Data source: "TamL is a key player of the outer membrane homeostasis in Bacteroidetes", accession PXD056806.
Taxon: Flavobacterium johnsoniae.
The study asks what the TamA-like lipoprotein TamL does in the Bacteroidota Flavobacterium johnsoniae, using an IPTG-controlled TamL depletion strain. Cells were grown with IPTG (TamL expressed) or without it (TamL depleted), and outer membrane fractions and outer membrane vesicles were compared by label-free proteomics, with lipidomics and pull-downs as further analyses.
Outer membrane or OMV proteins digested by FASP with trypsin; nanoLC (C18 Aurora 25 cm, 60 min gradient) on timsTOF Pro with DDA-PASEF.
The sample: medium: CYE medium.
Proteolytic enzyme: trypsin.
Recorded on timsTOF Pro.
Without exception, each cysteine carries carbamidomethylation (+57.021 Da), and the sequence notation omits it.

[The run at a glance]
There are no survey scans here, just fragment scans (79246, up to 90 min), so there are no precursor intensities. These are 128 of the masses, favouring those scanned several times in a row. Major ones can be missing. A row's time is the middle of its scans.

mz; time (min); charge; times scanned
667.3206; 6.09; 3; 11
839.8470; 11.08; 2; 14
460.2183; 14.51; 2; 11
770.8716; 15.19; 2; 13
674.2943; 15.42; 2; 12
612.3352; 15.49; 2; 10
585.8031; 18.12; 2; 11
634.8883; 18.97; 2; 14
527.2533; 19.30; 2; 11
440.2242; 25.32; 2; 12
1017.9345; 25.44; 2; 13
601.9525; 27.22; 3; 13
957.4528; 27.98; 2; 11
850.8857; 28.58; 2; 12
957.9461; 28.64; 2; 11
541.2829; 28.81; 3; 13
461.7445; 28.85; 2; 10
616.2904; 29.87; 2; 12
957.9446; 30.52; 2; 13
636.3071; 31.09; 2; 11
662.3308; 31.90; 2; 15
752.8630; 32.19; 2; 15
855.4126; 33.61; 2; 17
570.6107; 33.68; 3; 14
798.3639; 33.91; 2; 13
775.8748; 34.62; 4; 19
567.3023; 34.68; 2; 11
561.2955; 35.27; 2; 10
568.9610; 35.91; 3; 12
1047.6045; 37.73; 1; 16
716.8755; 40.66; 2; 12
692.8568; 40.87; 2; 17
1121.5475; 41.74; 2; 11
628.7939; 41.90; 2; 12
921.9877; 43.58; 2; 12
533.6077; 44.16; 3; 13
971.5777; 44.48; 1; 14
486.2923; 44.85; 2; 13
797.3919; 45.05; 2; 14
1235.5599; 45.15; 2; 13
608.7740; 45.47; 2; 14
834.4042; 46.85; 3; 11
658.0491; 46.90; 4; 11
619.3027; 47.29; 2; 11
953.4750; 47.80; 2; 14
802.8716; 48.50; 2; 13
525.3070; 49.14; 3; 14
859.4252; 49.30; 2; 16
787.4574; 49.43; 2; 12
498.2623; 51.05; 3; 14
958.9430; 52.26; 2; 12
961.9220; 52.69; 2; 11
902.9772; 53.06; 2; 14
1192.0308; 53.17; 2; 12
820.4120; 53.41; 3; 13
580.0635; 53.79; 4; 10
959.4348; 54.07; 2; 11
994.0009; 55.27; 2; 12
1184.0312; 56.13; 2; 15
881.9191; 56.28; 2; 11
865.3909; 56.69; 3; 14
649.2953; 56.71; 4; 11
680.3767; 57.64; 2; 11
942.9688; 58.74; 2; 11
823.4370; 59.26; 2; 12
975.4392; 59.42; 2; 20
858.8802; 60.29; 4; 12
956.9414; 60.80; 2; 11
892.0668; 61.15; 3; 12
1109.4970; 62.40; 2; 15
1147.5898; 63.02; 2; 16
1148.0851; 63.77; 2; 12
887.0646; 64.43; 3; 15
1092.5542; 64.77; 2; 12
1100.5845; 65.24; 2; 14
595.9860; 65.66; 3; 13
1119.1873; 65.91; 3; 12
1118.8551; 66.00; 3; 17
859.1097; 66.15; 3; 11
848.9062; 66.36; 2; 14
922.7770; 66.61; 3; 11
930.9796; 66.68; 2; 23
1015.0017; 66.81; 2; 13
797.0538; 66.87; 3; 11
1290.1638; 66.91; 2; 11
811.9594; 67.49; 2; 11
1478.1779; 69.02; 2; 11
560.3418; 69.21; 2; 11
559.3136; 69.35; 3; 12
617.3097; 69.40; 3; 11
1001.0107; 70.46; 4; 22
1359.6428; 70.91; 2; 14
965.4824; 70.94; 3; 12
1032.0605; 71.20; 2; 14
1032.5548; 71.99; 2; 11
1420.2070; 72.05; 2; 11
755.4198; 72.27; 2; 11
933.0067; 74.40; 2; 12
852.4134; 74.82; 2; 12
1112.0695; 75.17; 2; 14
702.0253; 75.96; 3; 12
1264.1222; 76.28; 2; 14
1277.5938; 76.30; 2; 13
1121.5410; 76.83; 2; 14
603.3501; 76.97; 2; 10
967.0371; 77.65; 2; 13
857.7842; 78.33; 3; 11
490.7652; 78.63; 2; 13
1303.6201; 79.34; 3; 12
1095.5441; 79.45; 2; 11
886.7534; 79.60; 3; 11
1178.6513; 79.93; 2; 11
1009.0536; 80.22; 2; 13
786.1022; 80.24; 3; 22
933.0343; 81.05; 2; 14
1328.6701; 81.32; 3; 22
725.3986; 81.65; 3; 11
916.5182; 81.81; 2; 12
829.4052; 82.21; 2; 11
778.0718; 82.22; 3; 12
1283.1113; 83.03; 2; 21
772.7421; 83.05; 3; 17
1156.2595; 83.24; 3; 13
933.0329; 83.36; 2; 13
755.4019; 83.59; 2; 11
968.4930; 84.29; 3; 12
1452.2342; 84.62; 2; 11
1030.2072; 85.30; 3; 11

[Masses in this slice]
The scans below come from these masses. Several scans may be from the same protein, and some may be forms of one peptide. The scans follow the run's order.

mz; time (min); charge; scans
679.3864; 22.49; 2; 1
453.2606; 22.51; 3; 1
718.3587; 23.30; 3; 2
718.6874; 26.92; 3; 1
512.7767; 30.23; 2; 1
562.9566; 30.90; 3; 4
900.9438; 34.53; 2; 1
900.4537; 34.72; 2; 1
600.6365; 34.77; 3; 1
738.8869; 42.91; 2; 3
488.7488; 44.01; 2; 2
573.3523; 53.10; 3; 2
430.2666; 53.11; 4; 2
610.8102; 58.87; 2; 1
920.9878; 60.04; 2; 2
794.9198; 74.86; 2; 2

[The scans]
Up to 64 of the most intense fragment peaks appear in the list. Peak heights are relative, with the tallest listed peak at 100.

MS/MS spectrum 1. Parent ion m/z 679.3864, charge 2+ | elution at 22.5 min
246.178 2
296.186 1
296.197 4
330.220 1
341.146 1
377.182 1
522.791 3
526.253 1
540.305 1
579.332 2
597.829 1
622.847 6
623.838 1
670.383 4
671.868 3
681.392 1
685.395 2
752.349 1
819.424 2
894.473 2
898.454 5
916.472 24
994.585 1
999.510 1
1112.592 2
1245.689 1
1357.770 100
Identified fragments: 246.178 is y2 +VK, 819.424 is y7, 916.472 is y8 +P, 522.791 is y9++ +K, 579.332 is y10++ +L, 622.847 is y11++ +S, 1112.592 is b10, 898.454 is y8-H2O, 296.197 is b3-H2O, 597.829 is b11-NH3++, 670.383 is prec-H2O++, 1357.770 is prec, 341.146 is int PNE
ID: ISLKPNETQTVK
Match confidence: 0.99
Other candidates: nothing close

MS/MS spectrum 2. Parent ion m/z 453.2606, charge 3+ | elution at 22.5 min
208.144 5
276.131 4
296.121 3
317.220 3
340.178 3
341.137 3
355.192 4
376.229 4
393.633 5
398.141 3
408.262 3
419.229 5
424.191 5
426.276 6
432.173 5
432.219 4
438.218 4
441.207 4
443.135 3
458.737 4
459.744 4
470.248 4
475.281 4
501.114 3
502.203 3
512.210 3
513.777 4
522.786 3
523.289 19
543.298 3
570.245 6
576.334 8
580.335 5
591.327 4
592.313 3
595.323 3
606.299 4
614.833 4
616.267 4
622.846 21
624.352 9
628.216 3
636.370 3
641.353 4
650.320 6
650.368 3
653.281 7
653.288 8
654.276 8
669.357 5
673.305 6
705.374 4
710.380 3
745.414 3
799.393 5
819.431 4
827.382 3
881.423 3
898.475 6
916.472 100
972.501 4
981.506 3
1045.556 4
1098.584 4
The same neutral mass as scan 1, in a different charge state and at about the same time. The peaks in common include that scan's y7, y8, y9++ and y11++.
Identified fragments: 475.281 is y4, 576.334 is y5 +T, 705.374 is y6 +E, 819.431 is y7 +N, 916.472 is y8 +P, 458.737 is y8++, 522.786 is y9++ +K, 622.846 is y11++ +SL, 898.475 is y8-H2O, 513.777 is y9-H2O++, 636.370 is b6-NH3
ID: ISLKPNETQTVK
Match confidence: 0.99
Other candidates: nothing close

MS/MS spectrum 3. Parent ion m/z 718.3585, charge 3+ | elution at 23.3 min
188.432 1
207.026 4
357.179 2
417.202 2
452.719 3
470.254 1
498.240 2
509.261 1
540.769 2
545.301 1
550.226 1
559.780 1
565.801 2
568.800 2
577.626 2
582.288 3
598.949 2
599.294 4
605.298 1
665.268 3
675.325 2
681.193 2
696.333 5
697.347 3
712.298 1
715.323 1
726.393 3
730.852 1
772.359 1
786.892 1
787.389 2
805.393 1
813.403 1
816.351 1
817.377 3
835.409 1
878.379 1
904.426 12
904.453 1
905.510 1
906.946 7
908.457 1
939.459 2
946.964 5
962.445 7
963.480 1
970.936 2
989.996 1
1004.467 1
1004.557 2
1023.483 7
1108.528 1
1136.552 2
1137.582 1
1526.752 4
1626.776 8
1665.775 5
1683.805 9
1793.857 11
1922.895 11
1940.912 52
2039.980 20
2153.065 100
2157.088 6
Identified fragments: 582.288 is y5, 696.333 is y6 +N, 417.202 is y7++ +H, 904.426 is y8 +A, 452.719 is y8++, 509.261 is y9++ +I, 565.801 is y10++ +L, 1626.776 is y14, 1683.805 is y15 +G, 1940.912 is y17 +EQ, 2039.980 is y18 +V, 470.254 is b4, 1023.483 is b9, 1136.552 is b10 +L, 946.964 is b17++, 816.351 is y7-NH3, 805.393 is y14-NH3++, 1665.775 is y15-H2O, 1793.857 is y16-H2O, 1922.895 is y17-H2O, 962.445 is y17-NH3++, 559.780 is b10-H2O++, 2153.065 is prec, 357.179 is int VEQ
ID: IVEQGTHEELIAHNGTYNK
Match confidence: 0.99
Other candidates: nothing close

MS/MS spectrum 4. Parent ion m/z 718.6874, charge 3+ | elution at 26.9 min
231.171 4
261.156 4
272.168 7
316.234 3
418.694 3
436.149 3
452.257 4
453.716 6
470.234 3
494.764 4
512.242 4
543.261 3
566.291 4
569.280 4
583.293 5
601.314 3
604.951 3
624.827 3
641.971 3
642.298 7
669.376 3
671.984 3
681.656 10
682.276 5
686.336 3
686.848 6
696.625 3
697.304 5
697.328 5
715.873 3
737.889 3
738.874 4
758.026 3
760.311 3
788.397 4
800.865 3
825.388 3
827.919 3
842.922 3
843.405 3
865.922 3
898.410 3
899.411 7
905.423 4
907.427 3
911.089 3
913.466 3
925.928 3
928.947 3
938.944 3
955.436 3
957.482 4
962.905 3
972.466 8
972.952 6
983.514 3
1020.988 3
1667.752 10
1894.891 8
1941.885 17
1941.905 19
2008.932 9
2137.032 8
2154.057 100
Against scan 3, the neutral mass is about 0.99 Da heavier. Shifted by that mass, divided by the ion's charge: scan 3's y6 to 697.304, y8 to 905.423, y10++ to 566.291, y17 to 1941.885.
Identified fragments: 261.156 is y2 +NK, 697.304 is y6, 905.423 is y8 +AH, 566.291 is y10++ +LI, 604.951 is y16+++, 1941.885 is y17 +E, 1020.988 is y18++ +V, 512.242 is b9++, 865.922 is b16++, 686.336 is y12-H2O++, 1667.752 is y15-NH3, 898.410 is y16-NH3++, 452.257 is b4-H2O, 938.944 is b17-NH3++, 2154.057 is prec
ID: IVEQGTHEELIAHN[Deamidated]GTYNK
Match confidence: 0.65
Other candidates: nothing close

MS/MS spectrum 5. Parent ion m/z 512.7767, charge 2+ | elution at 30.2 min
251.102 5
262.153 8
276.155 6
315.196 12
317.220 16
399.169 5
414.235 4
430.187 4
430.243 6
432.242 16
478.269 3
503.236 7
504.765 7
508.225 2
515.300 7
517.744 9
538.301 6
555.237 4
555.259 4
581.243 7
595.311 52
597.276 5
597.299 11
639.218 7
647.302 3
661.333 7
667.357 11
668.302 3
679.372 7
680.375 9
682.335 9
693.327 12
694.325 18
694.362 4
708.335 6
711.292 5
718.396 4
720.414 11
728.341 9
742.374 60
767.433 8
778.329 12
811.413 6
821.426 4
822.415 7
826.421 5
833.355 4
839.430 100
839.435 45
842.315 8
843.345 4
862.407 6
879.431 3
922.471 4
Identified fragments: 317.220 is y3 +AVK, 432.242 is y4 +D, 742.374 is y6 +YF, 839.430 is y7 +P, 708.335 is b6, 414.235 is y4-H2O, 821.426 is y7-H2O, 822.415 is y7-NH3, 879.431 is y8-NH3, 693.327 is int PYFDAV
ID: KGPYFDAVK
Match confidence: 0.50
Other candidates: KPGYFDAVK 0.25
These differ by one swap of neighbours.

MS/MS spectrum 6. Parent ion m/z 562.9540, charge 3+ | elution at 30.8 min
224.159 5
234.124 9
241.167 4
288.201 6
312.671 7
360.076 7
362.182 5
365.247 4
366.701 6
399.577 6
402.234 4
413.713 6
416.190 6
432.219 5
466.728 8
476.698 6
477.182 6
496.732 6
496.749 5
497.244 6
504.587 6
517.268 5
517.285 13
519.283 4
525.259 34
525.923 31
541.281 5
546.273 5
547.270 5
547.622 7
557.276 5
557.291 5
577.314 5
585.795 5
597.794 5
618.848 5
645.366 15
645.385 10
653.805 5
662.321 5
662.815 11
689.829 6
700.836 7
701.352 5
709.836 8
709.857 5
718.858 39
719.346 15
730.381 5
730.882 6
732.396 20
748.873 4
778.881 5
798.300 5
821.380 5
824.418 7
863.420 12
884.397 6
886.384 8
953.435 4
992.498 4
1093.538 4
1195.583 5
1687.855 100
Identified fragments: 288.201 is y2 +IR, 517.268 is y4 +DN, 645.366 is y5 +K, 732.396 is y6 +S, 366.701 is y6++, 432.219 is y7++ +M, 992.498 is y8 +E, 496.749 is y8++, 1093.538 is y9 +T, 547.270 is y9++, 597.794 is y10++ +T, 662.321 is y11++ +E, 718.858 is y12++ +I, 525.259 is y13+++ +H, 824.418 is b7, 585.795 is b10++ +MSK, 653.805 is y11-NH3++, 709.857 is y12-H2O++, 778.881 is y13-NH3++, 557.276 is prec-NH3+++
ID: LHIETTEMSKDNIR
Match confidence: 0.99
Other candidates: nothing close

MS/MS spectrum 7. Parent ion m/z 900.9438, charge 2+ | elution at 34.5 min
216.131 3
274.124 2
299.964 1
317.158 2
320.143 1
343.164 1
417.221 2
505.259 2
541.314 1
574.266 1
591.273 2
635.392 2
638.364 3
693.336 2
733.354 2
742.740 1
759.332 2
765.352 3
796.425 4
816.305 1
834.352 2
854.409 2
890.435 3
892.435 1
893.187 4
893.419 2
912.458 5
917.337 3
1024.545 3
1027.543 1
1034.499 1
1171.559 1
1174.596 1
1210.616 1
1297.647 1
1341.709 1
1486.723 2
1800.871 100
Identified fragments: 541.314 is y5, 638.364 is y6 +P, 796.425 is y8 +GT, 1024.545 is y10 +IN[Deamidated], 1210.616 is y12 +GE, 1297.647 is y13 +S, 417.221 is b4, 591.273 is b6 +SS, 890.435 is b9 +GEI, 216.131 is y2-H2O, 759.332 is b8-H2O, 892.435 is prec-NH3++
ID: SVMVSSGEIN[Deamidated]GTPVHASK
Match confidence: 0.90
Other candidates: nothing close

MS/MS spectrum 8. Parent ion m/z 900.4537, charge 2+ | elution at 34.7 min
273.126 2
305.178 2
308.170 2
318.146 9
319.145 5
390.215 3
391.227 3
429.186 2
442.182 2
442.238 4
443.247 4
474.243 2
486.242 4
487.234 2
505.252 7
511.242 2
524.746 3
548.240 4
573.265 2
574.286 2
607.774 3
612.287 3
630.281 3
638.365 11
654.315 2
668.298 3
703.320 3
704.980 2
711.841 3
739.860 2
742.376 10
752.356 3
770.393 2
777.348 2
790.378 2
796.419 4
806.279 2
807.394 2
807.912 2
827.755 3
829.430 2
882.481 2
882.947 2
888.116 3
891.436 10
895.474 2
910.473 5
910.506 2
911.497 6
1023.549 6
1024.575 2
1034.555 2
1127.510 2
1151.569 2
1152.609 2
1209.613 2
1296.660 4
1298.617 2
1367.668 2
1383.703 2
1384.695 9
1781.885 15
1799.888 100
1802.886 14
Against scan 7, the neutral mass is about 0.98 Da lighter. Shared peaks include that scan's y6 and y8. Shifted by that mass: that scan's y10 to 1023.549, y12 to 1209.613, y13 to 1296.660.
Identified fragments: 305.178 is y3 +ASK, 442.238 is y4 +H, 638.365 is y6 +PV, 796.419 is y8 +GT, 910.473 is y9 +N, 1023.549 is y10 +I, 1152.609 is y11 +E, 1209.613 is y12 +G, 1296.660 is y13 +S, 1383.703 is y14 +S, 807.394 is y16++ +MV, 318.146 is b3 +SVM, 777.348 is b8, 486.242 is b5-H2O, 573.265 is b6-H2O, 630.281 is b7-H2O, 739.860 is b15-NH3++, 891.436 is prec-H2O++, 1799.888 is prec, 308.170 is int VHA
ID: SVMVSSGEINGTPVHASK
Match confidence: 0.99
Other candidates: nothing close

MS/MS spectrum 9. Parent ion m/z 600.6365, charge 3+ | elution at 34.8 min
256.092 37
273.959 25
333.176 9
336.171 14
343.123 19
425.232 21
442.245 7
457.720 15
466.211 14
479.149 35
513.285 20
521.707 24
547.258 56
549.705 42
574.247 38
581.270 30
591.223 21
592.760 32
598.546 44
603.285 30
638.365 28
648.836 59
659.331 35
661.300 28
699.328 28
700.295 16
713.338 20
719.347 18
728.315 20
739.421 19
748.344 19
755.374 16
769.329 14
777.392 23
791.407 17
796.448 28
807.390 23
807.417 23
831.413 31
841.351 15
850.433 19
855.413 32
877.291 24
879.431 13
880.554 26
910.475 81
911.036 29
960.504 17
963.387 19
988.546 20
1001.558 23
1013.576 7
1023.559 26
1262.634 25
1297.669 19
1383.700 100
The same neutral mass as scan 8, in a different charge state and at about the same time. Recurring here: scan 8's y4, y6, y9, y10, y14 and y16++.
Identified fragments: 442.245 is y4, 638.365 is y6 +PV, 739.421 is y7 +T, 796.448 is y8 +G, 910.475 is y9 +N, 1023.559 is y10 +I, 648.836 is y13++ +SGE, 1383.700 is y14 +S, 807.390 is y16++ +MV
ID: SVMVSSGEINGTPVHASK
Match confidence: 0.90
Other candidates: nothing close

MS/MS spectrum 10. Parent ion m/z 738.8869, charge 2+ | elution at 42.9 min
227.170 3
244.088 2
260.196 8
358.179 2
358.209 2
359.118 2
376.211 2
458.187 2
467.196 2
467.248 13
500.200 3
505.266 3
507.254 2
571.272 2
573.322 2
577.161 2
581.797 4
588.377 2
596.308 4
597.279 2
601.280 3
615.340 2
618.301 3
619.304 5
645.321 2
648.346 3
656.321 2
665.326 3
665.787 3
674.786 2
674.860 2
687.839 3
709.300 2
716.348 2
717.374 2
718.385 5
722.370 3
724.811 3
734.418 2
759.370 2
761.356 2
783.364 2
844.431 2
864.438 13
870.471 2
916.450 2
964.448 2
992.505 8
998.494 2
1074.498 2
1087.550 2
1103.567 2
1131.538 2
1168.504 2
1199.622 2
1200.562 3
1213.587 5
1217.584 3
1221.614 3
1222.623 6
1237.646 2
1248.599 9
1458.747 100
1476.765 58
Identified fragments: 260.196 is y2 +LK, 618.301 is y5 +NED, 717.374 is y6 +V, 864.438 is y7 +F, 992.505 is y8 +Q, 674.860 is y11++ +KDL, 1217.584 is b10, 601.280 is y5-NH3, 596.308 is b5-NH3, 1200.562 is b10-NH3, 1476.765 is prec
ID: QKDLQFVNEDLK
Match confidence: 0.90
Other candidates: nothing close

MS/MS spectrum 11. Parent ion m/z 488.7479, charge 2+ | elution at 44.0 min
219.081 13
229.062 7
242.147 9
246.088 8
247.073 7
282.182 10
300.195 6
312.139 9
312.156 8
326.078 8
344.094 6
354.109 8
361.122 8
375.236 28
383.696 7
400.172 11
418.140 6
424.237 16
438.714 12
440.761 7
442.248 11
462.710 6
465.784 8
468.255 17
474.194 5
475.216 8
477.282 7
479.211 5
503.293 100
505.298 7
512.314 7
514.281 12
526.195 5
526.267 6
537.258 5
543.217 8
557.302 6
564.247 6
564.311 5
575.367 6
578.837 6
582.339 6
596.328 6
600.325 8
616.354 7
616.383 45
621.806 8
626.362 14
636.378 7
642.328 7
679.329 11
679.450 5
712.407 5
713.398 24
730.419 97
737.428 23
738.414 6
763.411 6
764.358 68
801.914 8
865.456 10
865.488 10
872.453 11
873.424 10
Identified fragments: 375.236 is y3 +SLR, 503.293 is y4 +Q, 616.383 is y5 +L, 730.419 is y6 +N, 247.073 is b2 +DM, 361.122 is b3 +N, 474.194 is b4 +L, 712.407 is y6-H2O, 713.398 is y6-NH3, 229.062 is b2-H2O, 344.094 is b3-NH3, 219.081 is a2, 246.088 is int MN
ID: DMNLQSLR
Match confidence: 0.99
Other candidates: nothing close

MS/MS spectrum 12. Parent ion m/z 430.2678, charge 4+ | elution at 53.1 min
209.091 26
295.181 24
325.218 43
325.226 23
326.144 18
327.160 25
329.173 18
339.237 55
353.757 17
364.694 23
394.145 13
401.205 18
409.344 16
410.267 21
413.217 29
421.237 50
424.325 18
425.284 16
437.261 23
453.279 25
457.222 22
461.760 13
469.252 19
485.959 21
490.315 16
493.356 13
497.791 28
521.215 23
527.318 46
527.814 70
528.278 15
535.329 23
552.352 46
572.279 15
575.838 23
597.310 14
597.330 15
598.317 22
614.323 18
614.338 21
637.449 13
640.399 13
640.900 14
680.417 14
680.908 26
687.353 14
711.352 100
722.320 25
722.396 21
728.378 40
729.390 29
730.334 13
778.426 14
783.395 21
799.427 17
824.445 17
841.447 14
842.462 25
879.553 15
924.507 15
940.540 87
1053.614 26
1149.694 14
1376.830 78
Identified fragments: 614.338 is y5, 728.378 is y6 +N, 364.694 is y6++, 421.237 is y7++ +L, 940.540 is y8 +V, 1053.614 is y9 +L, 527.318 is y9++, 640.399 is y11++ +II, 1376.830 is y12 +P, 552.352 is b5, 597.310 is y5-NH3, 711.352 is y6-NH3, 824.445 is y7-NH3, 461.760 is y8-H2O++, 1149.694 is y10-NH3, 680.417 is y12-NH3++, 535.329 is b5-NH3, 640.900 is y11++ M+1
ID: VNKPIILVLNEGRPR
Match confidence: 0.99
Other candidates: nothing close

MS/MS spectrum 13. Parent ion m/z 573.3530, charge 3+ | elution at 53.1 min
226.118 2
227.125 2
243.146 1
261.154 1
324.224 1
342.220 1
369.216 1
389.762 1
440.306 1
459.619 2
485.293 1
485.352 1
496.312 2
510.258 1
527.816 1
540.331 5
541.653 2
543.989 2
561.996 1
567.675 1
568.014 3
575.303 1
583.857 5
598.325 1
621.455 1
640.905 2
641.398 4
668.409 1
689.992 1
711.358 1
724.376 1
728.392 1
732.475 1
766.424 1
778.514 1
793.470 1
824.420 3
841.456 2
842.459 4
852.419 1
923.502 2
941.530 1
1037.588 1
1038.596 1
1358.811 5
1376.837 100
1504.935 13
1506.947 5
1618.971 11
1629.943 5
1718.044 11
Identified fragments: 485.293 is y4, 243.146 is y4++, 728.392 is y6 +NE, 841.456 is y7 +L, 583.857 is y10++ +ILV, 1376.837 is y12 +PI, 459.619 is y12+++, 1504.935 is y13 +K, 1618.971 is y14 +N, 540.331 is y14+++, 342.220 is b3 +VNK, 778.514 is b7, 389.762 is b7++, 711.358 is y6-NH3, 923.502 is y8-NH3, 1358.811 is y12-H2O, 567.675 is prec-NH3+++, 1718.044 is prec
ID: VNKPIILVLNEGRPR
Match confidence: 0.99
Other candidates: nothing close

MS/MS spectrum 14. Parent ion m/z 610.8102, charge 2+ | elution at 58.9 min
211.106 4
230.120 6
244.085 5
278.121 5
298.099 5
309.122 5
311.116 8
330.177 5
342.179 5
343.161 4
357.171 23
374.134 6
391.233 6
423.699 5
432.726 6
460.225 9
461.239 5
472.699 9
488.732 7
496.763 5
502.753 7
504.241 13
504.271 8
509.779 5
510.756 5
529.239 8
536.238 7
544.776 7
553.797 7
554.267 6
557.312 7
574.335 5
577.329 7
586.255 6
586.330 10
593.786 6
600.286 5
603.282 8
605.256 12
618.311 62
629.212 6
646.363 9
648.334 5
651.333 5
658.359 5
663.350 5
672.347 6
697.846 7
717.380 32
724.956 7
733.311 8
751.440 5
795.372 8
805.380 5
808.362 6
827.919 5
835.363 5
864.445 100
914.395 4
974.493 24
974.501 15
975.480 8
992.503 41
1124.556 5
Compared with scan 10, the neutral mass is about 256.15 Da lighter. The peaks in common include scan 10's y5, y6, y7 and y8.
Identified fragments: 504.271 is y4, 618.311 is y5 +N, 717.380 is y6 +V, 864.445 is y7 +F, 432.726 is y7++, 992.503 is y8 +Q, 496.763 is y8++, 357.171 is b3 +DLQ, 504.241 is b4 +F, 974.493 is y8-H2O, 975.480 is y8-NH3, 544.776 is y9-NH3++, 211.106 is b2-H2O, 343.161 is int VNE
ID: DLQFVNEDLK
Match confidence: 0.99
Other candidates: nothing close

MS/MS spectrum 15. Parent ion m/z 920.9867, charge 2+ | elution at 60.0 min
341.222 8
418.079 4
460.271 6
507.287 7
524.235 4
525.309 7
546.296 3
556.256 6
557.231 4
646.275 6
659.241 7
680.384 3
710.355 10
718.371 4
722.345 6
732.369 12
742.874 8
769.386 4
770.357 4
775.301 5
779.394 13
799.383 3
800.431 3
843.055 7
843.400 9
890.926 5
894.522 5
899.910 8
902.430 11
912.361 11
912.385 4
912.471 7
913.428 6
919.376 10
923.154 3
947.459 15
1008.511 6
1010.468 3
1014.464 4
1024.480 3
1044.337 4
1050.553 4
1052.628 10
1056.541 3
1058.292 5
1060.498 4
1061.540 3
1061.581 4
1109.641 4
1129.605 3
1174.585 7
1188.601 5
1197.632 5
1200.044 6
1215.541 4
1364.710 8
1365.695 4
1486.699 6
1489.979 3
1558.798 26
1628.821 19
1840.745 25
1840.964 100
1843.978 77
Identified fragments: 732.369 is y6, 947.459 is y8 +SQ, 1188.601 is y10 +QI, 779.394 is y14++, 1628.821 is y15 +A, 341.222 is b4, 525.309 is b6 +PS, 894.522 is b9 +QQI, 843.400 is y7-NH3, 507.287 is b6-H2O, 1364.710 is b13-H2O, 1365.695 is b13-NH3, 912.471 is prec-NH3++, 1840.964 is prec
ID: LVAGPSQQISQSWINGR
Match confidence: 0.90
Other candidates: nothing close

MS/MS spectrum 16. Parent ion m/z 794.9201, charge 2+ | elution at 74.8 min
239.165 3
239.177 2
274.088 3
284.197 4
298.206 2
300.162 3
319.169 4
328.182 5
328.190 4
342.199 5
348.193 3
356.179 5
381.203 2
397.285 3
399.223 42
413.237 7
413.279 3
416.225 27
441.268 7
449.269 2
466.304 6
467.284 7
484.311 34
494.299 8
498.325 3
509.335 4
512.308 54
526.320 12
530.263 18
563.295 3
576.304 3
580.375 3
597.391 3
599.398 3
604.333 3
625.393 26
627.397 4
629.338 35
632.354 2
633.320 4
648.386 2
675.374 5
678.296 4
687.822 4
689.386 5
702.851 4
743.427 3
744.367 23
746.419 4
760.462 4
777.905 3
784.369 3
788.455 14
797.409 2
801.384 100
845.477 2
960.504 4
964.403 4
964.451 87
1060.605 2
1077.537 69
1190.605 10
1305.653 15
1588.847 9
Identified fragments: 319.169 is y3 +SGR, 416.225 is y4 +P, 530.263 is y5 +N, 629.338 is y6 +V, 744.367 is y7 +D, 801.384 is y8 +G, 964.451 is y9 +Y, 1077.537 is y10 +L, 1190.605 is y11 +I, 1305.653 is y12 +D, 702.851 is y13++ +V, 284.197 is b3 +ALV, 399.223 is b4 +D, 512.308 is b5 +I, 625.393 is b6 +L, 788.455 is b7 +Y, 845.477 is b8 +G, 960.504 is b9 +D, 784.369 is y8-NH3, 494.299 is b5-H2O, 484.311 is a5, 760.462 is a7, 342.199 is int DIL, 441.268 is int LVDI
ID: ALVDILYGDVNPSGR
Match confidence: 0.99
Other candidates: nothing close

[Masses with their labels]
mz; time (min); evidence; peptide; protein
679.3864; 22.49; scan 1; ISLKPNETQTVK; beta-glucosidase (A5FJM2)
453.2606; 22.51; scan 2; ISLKPNETQTVK; beta-glucosidase (A5FJM2)
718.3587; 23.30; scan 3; IVEQGTHEELIAHNGTYNK; ATP-binding cassette, subfamily B, MsbA (A0A1M5KJ47)
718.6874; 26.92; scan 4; IVEQGTHEELIAHN[Deamidated]GTYNK (uncertain); ATP-binding cassette, subfamily B, MsbA (A0A1M5KJ47), if the peptide is right
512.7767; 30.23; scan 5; KGPYFDAVK (only a guess); -
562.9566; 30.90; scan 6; LHIETTEMSKDNIR; Oxygen tolerance (A0A1M5S1N8)
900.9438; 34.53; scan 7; SVMVSSGEIN[Deamidated]GTPVHASK; beta-glucosidase (A5FJM2)
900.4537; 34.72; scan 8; SVMVSSGEINGTPVHASK; beta-glucosidase (A5FJM2)
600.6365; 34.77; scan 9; SVMVSSGEINGTPVHASK; beta-glucosidase (A5FJM2)
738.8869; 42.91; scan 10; QKDLQFVNEDLK; beta-glucosidase (A5FJM2)
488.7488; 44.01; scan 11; DMNLQSLR; ATP-binding cassette, subfamily B, MsbA (A0A1M5KJ47)
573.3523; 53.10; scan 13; VNKPIILVLNEGRPR; beta-glucosidase (A5FJM2)
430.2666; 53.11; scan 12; VNKPIILVLNEGRPR; beta-glucosidase (A5FJM2)
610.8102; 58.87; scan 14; DLQFVNEDLK; beta-glucosidase (A5FJM2)
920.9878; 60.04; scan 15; LVAGPSQQISQSWINGR; Oxygen tolerance (A0A1M5S1N8)
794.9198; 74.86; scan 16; ALVDILYGDVNPSGR; beta-glucosidase (A5FJM2)

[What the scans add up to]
- Scans 1, 2, 7, 8, 9, 10, 12, 13, 14 and 16: 6 peptides of beta-glucosidase (Fjoh_1564, A5FJM2). These scans cover residues 267-284, 540-554, 579-593, 706-717 and 722-733 of its 755 residues.
- Scans 3 and 11: 2 peptides of ATP-binding cassette, subfamily B, MsbA (SAMN05444388_10396, A0A1M5KJ47). These scans cover residues 436-443 and 582-600 of its 609 residues. Scan 4 may belong here too.
- Scans 6 and 15: 2 peptides of Oxygen tolerance (SAMN05444388_10993, A0A1M5S1N8). These scans cover residues 59-75 and 516-529 of its 584 residues.